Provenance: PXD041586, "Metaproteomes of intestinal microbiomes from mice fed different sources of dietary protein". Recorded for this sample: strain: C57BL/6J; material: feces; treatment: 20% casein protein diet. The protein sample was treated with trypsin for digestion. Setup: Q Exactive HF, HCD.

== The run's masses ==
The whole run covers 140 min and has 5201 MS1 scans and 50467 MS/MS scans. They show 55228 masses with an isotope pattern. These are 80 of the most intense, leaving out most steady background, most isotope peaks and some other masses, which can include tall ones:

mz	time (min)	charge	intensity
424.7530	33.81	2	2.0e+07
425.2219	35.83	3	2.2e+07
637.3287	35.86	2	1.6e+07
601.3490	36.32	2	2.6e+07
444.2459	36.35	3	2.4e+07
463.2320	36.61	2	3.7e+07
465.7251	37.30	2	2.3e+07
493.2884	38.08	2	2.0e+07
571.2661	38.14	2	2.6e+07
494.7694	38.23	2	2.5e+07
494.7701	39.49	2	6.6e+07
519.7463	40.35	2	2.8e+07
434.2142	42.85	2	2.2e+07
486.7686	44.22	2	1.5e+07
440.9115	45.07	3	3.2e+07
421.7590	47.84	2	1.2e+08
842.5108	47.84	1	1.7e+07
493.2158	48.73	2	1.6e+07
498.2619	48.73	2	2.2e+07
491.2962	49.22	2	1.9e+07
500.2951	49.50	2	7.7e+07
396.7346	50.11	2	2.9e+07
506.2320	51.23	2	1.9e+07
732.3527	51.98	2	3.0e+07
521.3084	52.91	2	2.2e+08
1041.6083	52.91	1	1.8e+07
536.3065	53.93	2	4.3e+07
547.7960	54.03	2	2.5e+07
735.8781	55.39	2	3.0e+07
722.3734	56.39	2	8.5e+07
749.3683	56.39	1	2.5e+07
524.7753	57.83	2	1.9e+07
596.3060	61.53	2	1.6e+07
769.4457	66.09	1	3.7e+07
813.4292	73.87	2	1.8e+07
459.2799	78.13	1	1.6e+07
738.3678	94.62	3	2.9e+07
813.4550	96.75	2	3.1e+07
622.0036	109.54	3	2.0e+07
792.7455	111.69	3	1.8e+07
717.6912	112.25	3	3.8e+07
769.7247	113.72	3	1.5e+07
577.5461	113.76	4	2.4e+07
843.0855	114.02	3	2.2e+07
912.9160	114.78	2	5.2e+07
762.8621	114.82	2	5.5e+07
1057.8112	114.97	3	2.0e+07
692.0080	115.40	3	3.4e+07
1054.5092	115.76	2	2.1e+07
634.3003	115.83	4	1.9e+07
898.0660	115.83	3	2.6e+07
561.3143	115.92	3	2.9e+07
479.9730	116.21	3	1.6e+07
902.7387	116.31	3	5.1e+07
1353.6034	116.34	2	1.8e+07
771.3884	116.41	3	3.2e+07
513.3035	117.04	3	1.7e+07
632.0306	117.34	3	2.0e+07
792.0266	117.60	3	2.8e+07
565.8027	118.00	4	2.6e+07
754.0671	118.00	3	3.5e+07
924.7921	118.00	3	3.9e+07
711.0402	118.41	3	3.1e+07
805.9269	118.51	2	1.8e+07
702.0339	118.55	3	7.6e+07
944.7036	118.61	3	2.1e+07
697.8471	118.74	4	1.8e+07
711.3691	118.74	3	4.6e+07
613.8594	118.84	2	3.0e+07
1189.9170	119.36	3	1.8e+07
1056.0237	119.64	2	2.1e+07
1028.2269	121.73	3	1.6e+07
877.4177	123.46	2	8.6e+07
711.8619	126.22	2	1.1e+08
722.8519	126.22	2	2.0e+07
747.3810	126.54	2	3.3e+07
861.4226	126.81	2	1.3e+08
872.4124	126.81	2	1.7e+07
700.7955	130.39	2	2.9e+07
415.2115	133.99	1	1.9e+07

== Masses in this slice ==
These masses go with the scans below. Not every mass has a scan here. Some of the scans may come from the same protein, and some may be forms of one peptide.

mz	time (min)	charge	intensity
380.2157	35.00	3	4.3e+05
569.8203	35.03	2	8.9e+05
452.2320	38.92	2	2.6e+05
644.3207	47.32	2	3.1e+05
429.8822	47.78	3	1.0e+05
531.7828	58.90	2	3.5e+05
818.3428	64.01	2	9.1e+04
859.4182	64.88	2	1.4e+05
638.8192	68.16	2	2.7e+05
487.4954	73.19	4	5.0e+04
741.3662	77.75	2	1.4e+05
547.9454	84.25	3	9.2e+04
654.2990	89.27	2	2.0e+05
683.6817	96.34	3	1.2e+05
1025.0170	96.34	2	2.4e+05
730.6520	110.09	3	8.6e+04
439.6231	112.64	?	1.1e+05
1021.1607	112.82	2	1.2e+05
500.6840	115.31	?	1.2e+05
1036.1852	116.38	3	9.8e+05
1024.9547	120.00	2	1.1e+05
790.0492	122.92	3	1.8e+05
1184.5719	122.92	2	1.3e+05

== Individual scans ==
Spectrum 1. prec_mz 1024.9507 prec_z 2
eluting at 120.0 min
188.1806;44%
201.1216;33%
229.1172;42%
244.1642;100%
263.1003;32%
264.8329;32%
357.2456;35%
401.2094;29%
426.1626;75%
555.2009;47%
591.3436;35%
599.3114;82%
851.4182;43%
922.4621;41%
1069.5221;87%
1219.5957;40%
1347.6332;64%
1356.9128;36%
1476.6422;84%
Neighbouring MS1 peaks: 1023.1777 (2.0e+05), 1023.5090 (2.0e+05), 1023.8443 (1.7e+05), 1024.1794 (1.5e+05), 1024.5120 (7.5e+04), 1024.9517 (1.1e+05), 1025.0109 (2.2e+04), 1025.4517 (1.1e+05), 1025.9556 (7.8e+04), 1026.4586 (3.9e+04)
Sequence: FDYFEDYFAMEYALPK [99%]
From: Glutamyl aminopeptidase (Enpep, P16406, Mus musculus)
Fragment annotation: 244.1642 y2+ | 357.2456 y3+ | 591.3436 y5+ | 851.4182 y7+ | 922.4621 y8+ | 1069.5221 y9+ | 1347.6332 y11+ | 1476.6422 y12+ | 263.1003 b2+ | 426.1626 b3+ | 555.2009 DYFE internal

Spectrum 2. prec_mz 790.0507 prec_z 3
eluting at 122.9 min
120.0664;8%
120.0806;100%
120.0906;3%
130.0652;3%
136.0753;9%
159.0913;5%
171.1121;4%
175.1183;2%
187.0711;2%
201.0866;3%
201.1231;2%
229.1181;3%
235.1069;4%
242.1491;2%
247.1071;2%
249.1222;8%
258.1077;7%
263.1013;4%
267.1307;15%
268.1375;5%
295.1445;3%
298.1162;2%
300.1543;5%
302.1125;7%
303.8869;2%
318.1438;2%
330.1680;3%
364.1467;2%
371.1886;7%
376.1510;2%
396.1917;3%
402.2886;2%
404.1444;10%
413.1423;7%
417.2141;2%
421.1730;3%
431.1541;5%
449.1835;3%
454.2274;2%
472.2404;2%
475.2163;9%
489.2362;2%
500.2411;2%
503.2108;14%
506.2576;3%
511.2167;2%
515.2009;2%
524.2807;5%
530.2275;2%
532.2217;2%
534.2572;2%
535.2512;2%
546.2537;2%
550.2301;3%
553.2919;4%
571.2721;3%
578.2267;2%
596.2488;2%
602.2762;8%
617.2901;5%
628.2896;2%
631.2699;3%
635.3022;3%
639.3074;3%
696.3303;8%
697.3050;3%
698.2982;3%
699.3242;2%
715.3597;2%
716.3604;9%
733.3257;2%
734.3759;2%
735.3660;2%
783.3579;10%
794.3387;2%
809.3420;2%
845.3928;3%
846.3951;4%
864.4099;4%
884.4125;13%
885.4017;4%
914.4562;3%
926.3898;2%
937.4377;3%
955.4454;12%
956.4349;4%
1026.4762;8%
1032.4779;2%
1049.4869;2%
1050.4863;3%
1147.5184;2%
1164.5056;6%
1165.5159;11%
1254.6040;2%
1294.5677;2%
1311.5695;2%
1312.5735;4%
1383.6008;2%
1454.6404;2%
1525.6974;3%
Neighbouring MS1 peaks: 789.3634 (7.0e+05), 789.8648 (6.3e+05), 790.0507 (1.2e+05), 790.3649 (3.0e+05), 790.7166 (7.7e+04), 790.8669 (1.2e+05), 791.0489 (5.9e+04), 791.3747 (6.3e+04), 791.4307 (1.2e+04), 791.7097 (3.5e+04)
Sequence: [Gln->pyro-Glu]-QEYVVIQAAEDLAATSGDSVYR [99%]
From: Glutamyl aminopeptidase (Enpep, P16406, Mus musculus)
Fragment annotation: 175.1183 y1+ | 524.2807 y4+ | 639.3074 y5+ | 696.3303 y6+ | 783.3579 y7+ | 884.4125 y8+ | 955.4454 y9+ | 1026.4762 y10+ | 1254.6040 y12+ | 1525.6974 y15+ | 404.1444 b3+ | 503.2108 b4+ | 602.2762 b5+ | 715.3597 b6+ | 914.4562 b8+ | 937.4377 y9-H2O+ | 376.1510 a3+ | 475.2163 a4+ | 300.1543 DLA internal | 371.1886 DLAA internal | 136.0753 Imm-Y

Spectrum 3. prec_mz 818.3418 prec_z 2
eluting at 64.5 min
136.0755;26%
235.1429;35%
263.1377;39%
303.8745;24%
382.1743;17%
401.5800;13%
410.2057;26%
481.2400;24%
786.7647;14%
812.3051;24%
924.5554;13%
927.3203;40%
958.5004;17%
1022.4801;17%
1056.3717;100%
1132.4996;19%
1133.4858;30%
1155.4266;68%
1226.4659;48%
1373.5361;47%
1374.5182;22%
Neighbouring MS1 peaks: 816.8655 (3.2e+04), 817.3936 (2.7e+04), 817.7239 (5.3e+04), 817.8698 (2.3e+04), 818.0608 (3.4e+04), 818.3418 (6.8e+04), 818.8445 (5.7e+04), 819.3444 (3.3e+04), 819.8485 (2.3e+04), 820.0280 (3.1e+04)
Sequence: VYFAVEDTDC[Carbamidomethyl]C[Carbamidomethyl]TR [99%]
From: Phospholipid scramblase 1 (Plscr1, Q9JJ00, Mus musculus)
Fragment annotation: 812.3051 y6+ | 927.3203 y7+ | 1056.3717 y8+ | 1155.4266 y9+ | 1226.4659 y10+ | 1373.5361 y11+ | 263.1377 b2+ | 410.2057 b3+ | 481.2400 b4+ | 235.1429 a2+ | 382.1743 YFA internal | 136.0755 Imm-Y

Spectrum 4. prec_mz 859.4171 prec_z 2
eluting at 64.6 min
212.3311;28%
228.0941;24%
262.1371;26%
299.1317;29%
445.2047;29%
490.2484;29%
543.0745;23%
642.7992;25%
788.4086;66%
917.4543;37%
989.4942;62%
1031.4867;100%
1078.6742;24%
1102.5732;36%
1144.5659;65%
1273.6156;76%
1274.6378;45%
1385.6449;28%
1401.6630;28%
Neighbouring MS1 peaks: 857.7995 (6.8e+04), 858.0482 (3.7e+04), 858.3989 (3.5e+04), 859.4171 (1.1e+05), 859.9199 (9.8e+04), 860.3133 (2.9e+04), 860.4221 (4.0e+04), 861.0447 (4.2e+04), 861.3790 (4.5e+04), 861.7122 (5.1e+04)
Sequence: GTSAQELNEGLQDLDK [99%]
From: Clarin-3 (Clrn3, Q8BHH8, Mus musculus)
Fragment annotation: 262.1371 y2+ | 490.2484 y4+ | 788.4086 y7+ | 917.4543 y8+ | 1031.4867 y9+ | 1144.5659 y10+ | 1273.6156 y11+ | 1401.6630 y12+ | 445.2047 b5+ | 228.0941 b3-H2O+ | 299.1317 b4-H2O+

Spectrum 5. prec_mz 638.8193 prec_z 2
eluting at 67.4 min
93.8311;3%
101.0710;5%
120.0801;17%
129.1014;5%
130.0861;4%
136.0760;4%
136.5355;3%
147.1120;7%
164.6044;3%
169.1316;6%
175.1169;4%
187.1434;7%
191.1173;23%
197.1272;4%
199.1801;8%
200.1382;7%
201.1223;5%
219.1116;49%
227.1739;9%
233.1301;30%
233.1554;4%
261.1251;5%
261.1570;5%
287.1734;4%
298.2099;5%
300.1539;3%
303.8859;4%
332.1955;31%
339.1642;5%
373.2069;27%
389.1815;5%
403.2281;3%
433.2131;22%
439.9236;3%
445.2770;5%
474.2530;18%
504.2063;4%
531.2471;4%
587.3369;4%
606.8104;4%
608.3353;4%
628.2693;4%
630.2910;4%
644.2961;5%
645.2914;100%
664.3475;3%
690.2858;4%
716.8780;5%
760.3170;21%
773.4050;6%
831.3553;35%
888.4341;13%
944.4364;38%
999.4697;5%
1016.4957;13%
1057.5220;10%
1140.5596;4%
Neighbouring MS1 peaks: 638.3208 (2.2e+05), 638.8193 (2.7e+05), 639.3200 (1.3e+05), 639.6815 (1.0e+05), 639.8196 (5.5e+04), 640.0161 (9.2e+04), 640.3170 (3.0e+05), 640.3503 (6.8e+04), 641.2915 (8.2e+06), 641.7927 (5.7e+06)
Sequence: M[Oxidation]LQDWITPEK [99%]
From: Glutamyl aminopeptidase (Enpep, P16406, Mus musculus)
Fragment annotation: 147.1120 y1+ | 373.2069 y3+ | 474.2530 y4+ | 587.3369 y5+ | 773.4050 y6+ | 888.4341 y7+ | 1016.4957 y8+ | 261.1251 b2+ | 389.1815 b3+ | 504.2063 b4+ | 690.2858 b5+ | 129.1014 y1-H2O+ | 130.0861 y1-NH3+ | 999.4697 y8-NH3+ | 197.1272 b2-CH4SO+ | 233.1301 a2+ | 606.8104 p-CH4SO++ | 630.2910 p-NH3++ | 101.0710 Imm-Q
Apparently also in the isolation window: AFILADPDGSNR (2+, m/z 638.32): 175.1169 y1+ | 219.1116 b2+ | 332.1955 b3+ | 433.2131 y4+ | 445.2770 b4+ | 645.2914 y6+ | 760.3170 y7+ | 831.3553 y8+ | 944.4364 y9+ | 1057.5220 y10+

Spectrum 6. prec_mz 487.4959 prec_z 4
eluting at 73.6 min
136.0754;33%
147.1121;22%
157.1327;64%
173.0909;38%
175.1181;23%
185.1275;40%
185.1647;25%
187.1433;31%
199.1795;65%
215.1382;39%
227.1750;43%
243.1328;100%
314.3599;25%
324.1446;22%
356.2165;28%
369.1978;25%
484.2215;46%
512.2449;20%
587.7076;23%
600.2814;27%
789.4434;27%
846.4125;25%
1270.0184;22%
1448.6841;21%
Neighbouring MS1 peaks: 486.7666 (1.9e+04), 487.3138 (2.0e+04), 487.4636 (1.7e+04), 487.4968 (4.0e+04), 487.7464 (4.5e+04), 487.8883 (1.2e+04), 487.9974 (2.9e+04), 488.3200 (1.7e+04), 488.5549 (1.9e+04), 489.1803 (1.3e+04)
Sequence: unassigned

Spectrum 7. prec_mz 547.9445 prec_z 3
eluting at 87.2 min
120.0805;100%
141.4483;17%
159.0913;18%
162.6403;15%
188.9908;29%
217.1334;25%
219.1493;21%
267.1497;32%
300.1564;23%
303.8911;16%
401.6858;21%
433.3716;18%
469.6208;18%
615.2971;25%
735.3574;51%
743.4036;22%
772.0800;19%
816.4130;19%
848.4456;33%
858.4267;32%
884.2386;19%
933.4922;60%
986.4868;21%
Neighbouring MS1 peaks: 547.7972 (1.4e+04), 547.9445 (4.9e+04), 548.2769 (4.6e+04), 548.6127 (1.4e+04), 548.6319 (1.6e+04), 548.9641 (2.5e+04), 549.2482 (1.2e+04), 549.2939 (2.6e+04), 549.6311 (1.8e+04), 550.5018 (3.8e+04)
Sequence: ADLLGWQDTGSHITK [90%]
From: Glutamyl aminopeptidase (Enpep, P16406, Mus musculus)
Fragment annotation: 743.4036 y7+ | 858.4267 y8+ | 986.4868 y9+ | 615.2971 y11++ | 300.1564 b3+ | 159.0913 Imm-W

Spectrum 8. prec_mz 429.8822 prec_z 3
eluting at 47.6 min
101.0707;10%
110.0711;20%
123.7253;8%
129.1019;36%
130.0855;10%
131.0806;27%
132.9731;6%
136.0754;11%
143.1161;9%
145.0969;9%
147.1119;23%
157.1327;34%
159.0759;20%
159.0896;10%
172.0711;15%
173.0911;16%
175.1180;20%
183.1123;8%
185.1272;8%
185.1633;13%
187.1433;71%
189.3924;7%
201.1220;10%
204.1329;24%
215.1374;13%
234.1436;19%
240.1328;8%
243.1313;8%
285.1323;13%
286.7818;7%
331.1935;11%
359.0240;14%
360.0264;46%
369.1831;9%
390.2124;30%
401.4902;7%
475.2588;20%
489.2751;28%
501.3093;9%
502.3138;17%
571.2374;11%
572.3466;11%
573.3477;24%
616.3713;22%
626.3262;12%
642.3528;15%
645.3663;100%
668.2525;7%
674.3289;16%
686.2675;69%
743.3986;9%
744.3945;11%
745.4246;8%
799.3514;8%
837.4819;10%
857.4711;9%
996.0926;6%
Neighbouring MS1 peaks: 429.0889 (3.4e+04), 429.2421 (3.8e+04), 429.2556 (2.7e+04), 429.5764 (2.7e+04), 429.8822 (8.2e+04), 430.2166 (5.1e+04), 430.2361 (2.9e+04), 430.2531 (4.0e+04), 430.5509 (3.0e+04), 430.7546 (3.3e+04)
Sequence: RPDSDDIVWGK [99%]
From: Sucrase-isomaltase, intestinal (Mgam2-ps, A0A571BDS5, Mus musculus)
Fragment annotation: 147.1119 y1+ | 204.1329 y2+ | 390.2124 y3+ | 489.2751 y4+ | 369.1831 b3+ | 571.2374 b5+ | 686.2675 b6+ | 799.3514 b7+ | 129.1019 y1-H2O+ | 130.0855 y1-NH3+ | 668.2525 b6-H2O+ | 159.0896 Imm-W

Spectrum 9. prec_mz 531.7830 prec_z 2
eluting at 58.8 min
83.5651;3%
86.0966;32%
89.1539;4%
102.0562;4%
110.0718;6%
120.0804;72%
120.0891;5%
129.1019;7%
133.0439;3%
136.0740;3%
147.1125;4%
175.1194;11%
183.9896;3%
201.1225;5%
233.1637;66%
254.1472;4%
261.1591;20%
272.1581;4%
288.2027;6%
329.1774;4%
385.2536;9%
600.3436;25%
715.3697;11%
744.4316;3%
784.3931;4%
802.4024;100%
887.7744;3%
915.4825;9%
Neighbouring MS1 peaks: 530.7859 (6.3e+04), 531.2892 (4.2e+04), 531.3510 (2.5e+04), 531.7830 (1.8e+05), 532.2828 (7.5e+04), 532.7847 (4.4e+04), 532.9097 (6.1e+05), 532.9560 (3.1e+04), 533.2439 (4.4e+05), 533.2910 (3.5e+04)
Sequence: FLSDTNPLR [99%]
From: Sucrase-isomaltase, intestinal (Mgam2-ps, A0A571BDS5, Mus musculus)
Fragment annotation: 175.1194 y1+ | 288.2027 y2+ | 385.2536 y3+ | 600.3436 y5+ | 715.3697 y6+ | 802.4024 y7+ | 915.4825 y8+ | 261.1591 b2+ | 784.3931 y7-H2O+ | 233.1637 a2+ | 201.1225 LS internal | 86.0966 Imm-L/I | 120.0804 Imm-F

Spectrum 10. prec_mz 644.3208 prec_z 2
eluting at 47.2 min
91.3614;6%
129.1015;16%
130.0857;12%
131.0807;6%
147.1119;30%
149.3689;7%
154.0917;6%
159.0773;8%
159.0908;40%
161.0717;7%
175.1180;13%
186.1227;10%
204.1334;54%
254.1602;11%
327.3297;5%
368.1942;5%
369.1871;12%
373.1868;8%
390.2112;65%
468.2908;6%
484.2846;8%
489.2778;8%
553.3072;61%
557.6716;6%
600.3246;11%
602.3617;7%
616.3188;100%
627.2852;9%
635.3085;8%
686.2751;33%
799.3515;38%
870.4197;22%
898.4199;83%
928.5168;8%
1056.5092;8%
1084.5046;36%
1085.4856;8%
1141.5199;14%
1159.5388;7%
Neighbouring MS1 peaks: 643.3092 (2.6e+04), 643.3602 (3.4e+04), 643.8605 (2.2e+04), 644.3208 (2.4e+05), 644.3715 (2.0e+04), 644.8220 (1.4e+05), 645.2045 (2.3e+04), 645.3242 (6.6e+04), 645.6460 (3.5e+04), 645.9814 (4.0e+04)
Same neutral mass as scan 8, at another charge and at about the same time. Recurring here: that scan's b3+, b6+, b7+, y1+, y2+, y3+ and y4+.
Sequence: RPDSDDIVWGK [99%]
From: Sucrase-isomaltase, intestinal (Mgam2-ps, A0A571BDS5, Mus musculus)
Fragment annotation: 147.1119 y1+ | 204.1334 y2+ | 390.2112 y3+ | 489.2778 y4+ | 602.3617 y5+ | 254.1602 b2+ | 369.1871 b3+ | 686.2751 b6+ | 799.3515 b7+ | 898.4199 b8+ | 1084.5046 b9+ | 1141.5199 b10+ | 129.1015 y1-H2O+ | 130.0857 y1-NH3+ | 186.1227 y2-H2O+ | 373.1868 y3-NH3+ | 1056.5092 a9+ | 635.3085 p-H2O++ | 159.0908 Imm-W

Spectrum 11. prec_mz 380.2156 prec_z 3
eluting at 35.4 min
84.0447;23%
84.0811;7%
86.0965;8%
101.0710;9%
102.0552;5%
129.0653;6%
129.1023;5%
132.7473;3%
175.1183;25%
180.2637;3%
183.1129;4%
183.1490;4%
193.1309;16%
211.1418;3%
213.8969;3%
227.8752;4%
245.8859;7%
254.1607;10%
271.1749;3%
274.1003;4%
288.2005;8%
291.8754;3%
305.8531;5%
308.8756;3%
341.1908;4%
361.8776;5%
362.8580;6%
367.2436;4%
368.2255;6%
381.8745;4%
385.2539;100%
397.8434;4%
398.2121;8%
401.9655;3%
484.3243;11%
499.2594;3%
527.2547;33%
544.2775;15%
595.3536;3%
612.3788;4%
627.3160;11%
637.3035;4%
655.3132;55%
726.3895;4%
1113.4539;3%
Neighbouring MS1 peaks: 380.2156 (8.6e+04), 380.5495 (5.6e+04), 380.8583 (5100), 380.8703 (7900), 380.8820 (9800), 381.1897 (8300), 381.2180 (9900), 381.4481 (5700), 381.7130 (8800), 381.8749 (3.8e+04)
Sequence: RPSGEQVPIR [99%]
From: Glutamyl aminopeptidase (Enpep, P16406, Mus musculus)
Fragment annotation: 175.1183 y1+ | 288.2005 y2+ | 385.2539 y3+ | 193.1309 y3++ | 484.3243 y4+ | 612.3788 y5+ | 254.1607 b2+ | 341.1908 b3+ | 398.2121 b4+ | 527.2547 b5+ | 655.3132 b6+ | 271.1749 y2-NH3+ | 367.2436 y3-H2O+ | 368.2255 y3-NH3+ | 595.3536 y5-NH3+ | 637.3035 b6-H2O+ | 499.2594 a5+ | 627.3160 a6+ | 183.1490 PI-CO internal | 211.1418 PI internal | 274.1003 SGE internal | 84.0447 Imm-E-H2O | 86.0965 Imm-L/I | 101.0710 Imm-Q | 102.0552 Imm-E

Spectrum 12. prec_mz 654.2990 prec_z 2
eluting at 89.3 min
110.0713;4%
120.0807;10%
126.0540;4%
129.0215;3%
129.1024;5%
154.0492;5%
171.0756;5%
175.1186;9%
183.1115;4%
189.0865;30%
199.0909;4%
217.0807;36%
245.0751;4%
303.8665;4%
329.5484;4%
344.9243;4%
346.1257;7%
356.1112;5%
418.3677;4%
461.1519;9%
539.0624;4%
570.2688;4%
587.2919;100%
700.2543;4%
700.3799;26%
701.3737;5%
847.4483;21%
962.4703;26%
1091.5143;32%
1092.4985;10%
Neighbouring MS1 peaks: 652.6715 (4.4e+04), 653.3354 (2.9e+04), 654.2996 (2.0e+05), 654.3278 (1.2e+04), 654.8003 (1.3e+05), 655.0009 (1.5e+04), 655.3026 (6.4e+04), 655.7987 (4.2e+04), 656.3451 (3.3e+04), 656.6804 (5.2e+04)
Sequence: SEEDFLPWER [99%]
From: Glutamyl aminopeptidase (Enpep, P16406, Mus musculus)
Fragment annotation: 175.1186 y1+ | 587.2919 y4+ | 700.3799 y5+ | 847.4483 y6+ | 962.4703 y7+ | 1091.5143 y8+ | 217.0807 b2+ | 346.1257 b3+ | 461.1519 b4+ | 570.2688 y4-NH3+ | 189.0865 a2+ | 245.0751 ED internal | 120.0807 Imm-F

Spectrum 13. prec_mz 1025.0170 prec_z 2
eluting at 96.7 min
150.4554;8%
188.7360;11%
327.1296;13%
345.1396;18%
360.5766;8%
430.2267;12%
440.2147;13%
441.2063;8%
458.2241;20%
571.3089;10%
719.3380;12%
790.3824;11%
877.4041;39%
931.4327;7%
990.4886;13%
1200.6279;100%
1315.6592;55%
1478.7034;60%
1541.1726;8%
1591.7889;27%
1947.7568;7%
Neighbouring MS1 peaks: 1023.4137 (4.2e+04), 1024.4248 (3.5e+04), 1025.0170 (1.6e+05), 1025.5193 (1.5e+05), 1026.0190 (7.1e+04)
Sequence: ETNLLYDPLLSASSNQQR [99%]
From: Glutamyl aminopeptidase (Enpep, P16406, Mus musculus)
Fragment annotation: 719.3380 y6+ | 790.3824 y7+ | 877.4041 y8+ | 990.4886 y9+ | 1200.6279 y11+ | 1315.6592 y12+ | 1478.7034 y13+ | 1591.7889 y14+ | 345.1396 b3+ | 458.2241 b4+ | 571.3089 b5+ | 327.1296 b3-H2O+ | 440.2147 b4-H2O+ | 441.2063 b4-NH3+ | 430.2267 a4+

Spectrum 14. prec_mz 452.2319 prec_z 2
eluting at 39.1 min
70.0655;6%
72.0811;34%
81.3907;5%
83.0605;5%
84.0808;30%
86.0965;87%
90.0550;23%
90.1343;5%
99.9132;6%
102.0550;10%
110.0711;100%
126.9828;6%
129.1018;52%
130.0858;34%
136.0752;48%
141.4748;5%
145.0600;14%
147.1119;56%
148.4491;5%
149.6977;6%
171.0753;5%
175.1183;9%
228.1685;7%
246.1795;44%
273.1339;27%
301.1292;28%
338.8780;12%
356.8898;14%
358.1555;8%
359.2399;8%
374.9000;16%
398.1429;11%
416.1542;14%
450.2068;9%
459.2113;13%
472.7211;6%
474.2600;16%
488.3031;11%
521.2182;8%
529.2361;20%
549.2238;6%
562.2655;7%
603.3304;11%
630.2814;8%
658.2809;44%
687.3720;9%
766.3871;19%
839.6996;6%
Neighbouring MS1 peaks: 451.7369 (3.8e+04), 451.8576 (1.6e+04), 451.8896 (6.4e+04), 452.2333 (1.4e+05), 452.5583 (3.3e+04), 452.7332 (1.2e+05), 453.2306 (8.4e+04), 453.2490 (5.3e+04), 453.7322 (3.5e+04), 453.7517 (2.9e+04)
Sequence: HYDLEVK [99%]
From: Glutamyl aminopeptidase (Enpep, P16406, Mus musculus)
Fragment annotation: 147.1119 y1+ | 246.1795 y2+ | 488.3031 y4+ | 603.3304 y5+ | 766.3871 y6+ | 301.1292 b2+ | 416.1542 b3+ | 529.2361 b4+ | 658.2809 b5+ | 129.1018 y1-H2O+ | 130.0858 y1-NH3+ | 228.1685 y2-H2O+ | 398.1429 b3-H2O+ | 273.1339 a2+ | 630.2814 a5+ | 358.1555 DLE internal | 521.2182 YDLE internal | 72.0811 Imm-V | 84.0808 Imm-K-NH3 | 86.0965 Imm-L/I | 102.0550 Imm-E | 110.0711 Imm-H | 136.0752 Imm-Y

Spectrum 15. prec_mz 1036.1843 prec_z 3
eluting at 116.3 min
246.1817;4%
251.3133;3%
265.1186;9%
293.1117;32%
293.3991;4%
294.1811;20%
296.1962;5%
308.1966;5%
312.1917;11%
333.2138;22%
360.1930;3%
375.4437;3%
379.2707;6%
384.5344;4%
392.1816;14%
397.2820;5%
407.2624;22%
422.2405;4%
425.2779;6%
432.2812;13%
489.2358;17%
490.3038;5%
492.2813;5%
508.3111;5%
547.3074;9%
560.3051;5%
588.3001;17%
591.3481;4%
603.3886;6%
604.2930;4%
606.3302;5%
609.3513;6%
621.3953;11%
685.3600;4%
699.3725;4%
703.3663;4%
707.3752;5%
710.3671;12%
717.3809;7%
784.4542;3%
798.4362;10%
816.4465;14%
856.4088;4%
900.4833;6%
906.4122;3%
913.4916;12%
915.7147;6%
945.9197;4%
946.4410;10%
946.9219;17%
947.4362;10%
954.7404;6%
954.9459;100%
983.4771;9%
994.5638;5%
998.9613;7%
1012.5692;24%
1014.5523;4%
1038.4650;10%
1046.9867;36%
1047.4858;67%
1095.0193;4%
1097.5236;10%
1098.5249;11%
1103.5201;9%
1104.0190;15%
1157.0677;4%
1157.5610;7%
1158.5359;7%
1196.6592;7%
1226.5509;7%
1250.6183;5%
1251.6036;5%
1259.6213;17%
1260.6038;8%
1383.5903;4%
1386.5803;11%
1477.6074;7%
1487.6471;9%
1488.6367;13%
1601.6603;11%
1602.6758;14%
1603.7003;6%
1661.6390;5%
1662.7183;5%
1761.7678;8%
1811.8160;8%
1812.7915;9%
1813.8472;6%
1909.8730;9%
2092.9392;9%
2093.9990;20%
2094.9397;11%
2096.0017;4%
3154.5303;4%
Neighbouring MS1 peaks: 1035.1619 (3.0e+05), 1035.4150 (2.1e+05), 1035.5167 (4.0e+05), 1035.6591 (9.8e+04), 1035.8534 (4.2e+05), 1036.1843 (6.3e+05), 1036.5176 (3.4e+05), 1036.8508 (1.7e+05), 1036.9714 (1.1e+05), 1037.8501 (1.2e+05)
Sequence: YEVPVPLTIPSPPLNTC[Carbamidomethyl]ENC[Carbamidomethyl]LYDVSVK selected as M+2 [98%]
From: Sucrase-isomaltase, intestinal (Mgam2-ps, A0A571BDS5, Mus musculus)
Fragment annotation: 246.1817 y2+ | 333.2138 y3+ | 432.2812 y4+ | 547.3074 y5+ | 710.3671 y6+ | 983.4771 y8+ | 1097.5236 y9+ | 1226.5509 y10+ | 1386.5803 y11+ | 1487.6471 y12+ | 1811.8160 y15+ | 906.4122 y15++ | 954.9459 y16++ | 2092.9392 y18+ | 1046.9867 y18++ | 1103.5201 y19++ | 293.1117 b2+ | 392.1816 b3+ | 489.2358 b4+ | 588.3001 b5+ | 685.3600 b6+ | 798.4362 b7+ | 1012.5692 b9+ | 1196.6592 b11+ | 946.4410 y16-NH3++ | 1038.4650 y18-NH3++ | 1095.0193 y19-NH3++ | 1250.6183 y22-NH3++ | 994.5638 b9-H2O+ | 265.1186 a2+ | 560.3051 a5+ | 294.1811 PVP internal | 296.1962 VPV internal | 308.1966 PPL internal | 312.1917 PLT internal | 407.2624 PVPL internal | 422.2405 PPLN internal | 425.2779 PLTI internal | 492.2813 PSPPL internal | 508.3111 PVPLT internal | 621.3953 PVPLTI internal | 1047.4858 y18++ isotope | 1098.5249 y9+ isotope | 1104.0190 y19++ isotope

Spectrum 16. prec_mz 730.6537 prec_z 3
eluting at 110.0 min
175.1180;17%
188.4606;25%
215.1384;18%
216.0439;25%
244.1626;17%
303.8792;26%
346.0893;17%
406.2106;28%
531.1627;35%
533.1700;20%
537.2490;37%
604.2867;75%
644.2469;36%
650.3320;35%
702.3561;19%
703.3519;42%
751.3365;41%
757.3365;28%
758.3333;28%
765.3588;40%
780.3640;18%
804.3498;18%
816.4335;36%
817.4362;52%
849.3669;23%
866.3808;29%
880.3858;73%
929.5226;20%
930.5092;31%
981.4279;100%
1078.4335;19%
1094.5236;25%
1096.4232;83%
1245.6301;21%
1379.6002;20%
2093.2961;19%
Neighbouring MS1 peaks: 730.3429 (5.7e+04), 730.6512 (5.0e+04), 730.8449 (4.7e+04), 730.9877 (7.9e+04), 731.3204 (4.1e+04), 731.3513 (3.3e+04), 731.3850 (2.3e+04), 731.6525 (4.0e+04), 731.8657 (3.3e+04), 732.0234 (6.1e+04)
Sequence: SC[Carbamidomethyl]DKFLDDDLTDDIMC[Carbamidomethyl]VK [99%]
From: Alpha-lactalbumin (LALBA, P00711, Bos taurus)
Fragment annotation: 406.2106 y3+ | 537.2490 y4+ | 650.3320 y5+ | 765.3588 y6+ | 880.3858 y7+ | 981.4279 y8+ | 1094.5236 y9+ | 751.3365 b6+ | 866.3808 b7+ | 1096.4232 b9+ | 215.1384 LT internal

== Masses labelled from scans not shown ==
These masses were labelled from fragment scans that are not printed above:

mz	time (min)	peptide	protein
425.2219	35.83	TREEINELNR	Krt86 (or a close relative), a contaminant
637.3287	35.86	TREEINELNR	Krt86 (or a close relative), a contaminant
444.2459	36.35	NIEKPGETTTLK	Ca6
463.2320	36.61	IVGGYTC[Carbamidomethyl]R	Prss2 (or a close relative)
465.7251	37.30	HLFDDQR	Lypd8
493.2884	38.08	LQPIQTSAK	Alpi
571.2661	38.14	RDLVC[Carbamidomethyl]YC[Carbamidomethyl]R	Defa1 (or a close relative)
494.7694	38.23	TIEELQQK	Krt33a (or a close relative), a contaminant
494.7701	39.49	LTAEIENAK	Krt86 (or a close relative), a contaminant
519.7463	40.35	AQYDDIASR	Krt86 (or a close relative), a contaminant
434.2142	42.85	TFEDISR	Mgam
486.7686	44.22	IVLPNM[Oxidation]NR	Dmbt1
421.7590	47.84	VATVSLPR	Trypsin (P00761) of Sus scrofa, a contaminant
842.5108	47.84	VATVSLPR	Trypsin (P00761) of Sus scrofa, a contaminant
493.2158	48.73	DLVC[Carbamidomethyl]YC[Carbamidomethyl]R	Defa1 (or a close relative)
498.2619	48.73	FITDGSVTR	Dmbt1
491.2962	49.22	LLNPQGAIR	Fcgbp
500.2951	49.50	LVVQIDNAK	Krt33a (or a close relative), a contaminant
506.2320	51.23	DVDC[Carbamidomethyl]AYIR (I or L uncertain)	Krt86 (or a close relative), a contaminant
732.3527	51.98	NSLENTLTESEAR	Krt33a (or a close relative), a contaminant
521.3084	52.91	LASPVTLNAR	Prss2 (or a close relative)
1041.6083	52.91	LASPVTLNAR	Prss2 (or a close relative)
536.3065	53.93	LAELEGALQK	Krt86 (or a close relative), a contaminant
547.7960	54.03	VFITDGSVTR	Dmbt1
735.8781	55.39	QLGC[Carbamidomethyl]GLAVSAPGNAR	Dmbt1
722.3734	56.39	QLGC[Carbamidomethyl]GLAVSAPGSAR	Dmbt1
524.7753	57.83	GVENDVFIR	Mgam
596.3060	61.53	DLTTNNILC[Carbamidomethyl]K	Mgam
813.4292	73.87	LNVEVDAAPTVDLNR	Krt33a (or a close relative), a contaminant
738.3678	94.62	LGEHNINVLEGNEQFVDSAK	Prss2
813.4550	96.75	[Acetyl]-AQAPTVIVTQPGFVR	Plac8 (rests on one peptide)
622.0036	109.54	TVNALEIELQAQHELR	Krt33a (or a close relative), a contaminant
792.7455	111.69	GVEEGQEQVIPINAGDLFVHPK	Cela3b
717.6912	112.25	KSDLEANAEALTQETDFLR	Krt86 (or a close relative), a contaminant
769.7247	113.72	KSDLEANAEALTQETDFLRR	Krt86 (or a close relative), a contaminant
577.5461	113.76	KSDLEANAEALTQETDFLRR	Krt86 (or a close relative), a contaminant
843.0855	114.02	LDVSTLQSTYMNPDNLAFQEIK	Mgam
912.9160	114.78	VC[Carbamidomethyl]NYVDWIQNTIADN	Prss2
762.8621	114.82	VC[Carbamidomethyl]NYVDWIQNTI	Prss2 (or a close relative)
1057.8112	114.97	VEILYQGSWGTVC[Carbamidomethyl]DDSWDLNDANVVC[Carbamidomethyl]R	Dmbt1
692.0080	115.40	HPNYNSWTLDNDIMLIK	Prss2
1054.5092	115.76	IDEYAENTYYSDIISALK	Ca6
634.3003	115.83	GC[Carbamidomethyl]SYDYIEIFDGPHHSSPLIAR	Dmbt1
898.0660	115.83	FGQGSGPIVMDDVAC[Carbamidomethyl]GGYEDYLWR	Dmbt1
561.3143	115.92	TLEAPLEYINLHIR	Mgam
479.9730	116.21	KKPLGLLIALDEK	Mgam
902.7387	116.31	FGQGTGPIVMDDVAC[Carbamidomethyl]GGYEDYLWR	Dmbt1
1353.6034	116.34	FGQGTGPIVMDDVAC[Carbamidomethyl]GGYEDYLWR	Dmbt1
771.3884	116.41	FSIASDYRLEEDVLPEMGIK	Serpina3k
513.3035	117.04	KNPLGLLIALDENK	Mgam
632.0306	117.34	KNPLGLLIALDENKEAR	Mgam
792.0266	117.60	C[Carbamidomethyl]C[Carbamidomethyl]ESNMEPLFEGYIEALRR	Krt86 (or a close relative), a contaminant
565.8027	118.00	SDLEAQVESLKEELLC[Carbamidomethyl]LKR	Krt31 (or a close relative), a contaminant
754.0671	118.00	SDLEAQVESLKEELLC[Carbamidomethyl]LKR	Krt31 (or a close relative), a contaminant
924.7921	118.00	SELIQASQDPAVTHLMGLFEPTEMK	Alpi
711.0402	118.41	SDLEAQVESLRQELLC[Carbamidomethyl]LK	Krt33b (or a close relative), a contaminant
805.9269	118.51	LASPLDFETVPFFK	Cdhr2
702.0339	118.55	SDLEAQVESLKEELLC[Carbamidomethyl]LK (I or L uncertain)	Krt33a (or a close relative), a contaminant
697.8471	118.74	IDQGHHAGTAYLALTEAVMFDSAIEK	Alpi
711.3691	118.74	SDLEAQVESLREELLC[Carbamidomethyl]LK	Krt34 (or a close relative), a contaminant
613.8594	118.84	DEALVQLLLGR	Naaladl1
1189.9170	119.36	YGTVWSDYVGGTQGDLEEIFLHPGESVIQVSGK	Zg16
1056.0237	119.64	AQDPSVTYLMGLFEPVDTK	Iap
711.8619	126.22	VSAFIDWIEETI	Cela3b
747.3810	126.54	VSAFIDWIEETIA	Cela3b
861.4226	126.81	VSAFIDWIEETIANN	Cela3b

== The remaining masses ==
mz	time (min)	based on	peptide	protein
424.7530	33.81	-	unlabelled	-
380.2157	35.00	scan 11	RPSGEQVPIR	Enpep
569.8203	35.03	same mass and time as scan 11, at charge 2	RPSGEQVPIR	Enpep
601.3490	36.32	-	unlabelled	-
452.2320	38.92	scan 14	HYDLEVK	Enpep
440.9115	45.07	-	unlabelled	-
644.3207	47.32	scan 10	RPDSDDIVWGK	Mgam2-ps
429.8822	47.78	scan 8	RPDSDDIVWGK	Mgam2-ps
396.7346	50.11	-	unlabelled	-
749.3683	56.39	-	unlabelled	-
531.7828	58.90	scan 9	FLSDTNPLR	Mgam2-ps
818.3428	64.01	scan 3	VYFAVEDTDC[Carbamidomethyl]C[Carbamidomethyl]TR	Plscr1
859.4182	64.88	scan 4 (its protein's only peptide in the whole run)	GTSAQELNEGLQDLDK	Clrn3 (rests on one peptide)
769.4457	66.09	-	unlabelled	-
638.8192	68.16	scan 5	M[Oxidation]LQDWITPEK	Enpep
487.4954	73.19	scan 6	unlabelled	-
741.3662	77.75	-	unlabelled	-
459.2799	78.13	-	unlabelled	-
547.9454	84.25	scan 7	ADLLGWQDTGSHITK	Enpep
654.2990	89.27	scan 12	SEEDFLPWER	Enpep
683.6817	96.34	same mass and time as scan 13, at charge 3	ETNLLYDPLLSASSNQQR	Enpep
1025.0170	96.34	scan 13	ETNLLYDPLLSASSNQQR	Enpep
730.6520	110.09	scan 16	SC[Carbamidomethyl]DKFLDDDLTDDIMC[Carbamidomethyl]VK	LALBA
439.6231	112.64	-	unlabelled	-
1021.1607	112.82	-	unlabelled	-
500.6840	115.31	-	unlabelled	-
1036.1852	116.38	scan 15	YEVPVPLTIPSPPLNTC[Carbamidomethyl]ENC[Carbamidomethyl]LYDVSVK selected as M+2	Mgam2-ps
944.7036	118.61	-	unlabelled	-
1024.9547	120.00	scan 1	FDYFEDYFAMEYALPK	Enpep
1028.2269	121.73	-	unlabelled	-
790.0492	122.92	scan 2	[Gln->pyro-Glu]-QEYVVIQAAEDLAATSGDSVYR	Enpep
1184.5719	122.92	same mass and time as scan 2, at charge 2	[Gln->pyro-Glu]-QEYVVIQAAEDLAATSGDSVYR	Enpep
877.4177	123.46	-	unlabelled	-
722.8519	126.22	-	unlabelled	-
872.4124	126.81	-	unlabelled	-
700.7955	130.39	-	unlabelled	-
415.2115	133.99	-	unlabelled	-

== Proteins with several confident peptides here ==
- Scans 1, 2, 5, 7, 11, 12, 13 and 14: 8 peptides of Glutamyl aminopeptidase (Enpep, P16406, Mus musculus). These scans cover residues 93-99, 141-150, 158-179, 322-337, 361-378, 480-489, 676-685 and 719-733 of its 945 residues.
- Scans 8, 9, 10 and 15: 3 peptides of Sucrase-isomaltase, intestinal (Mgam2-ps, A0A571BDS5, Mus musculus). These scans cover residues 1025-1051, 1305-1315 and 1748-1756 of its 2379 residues.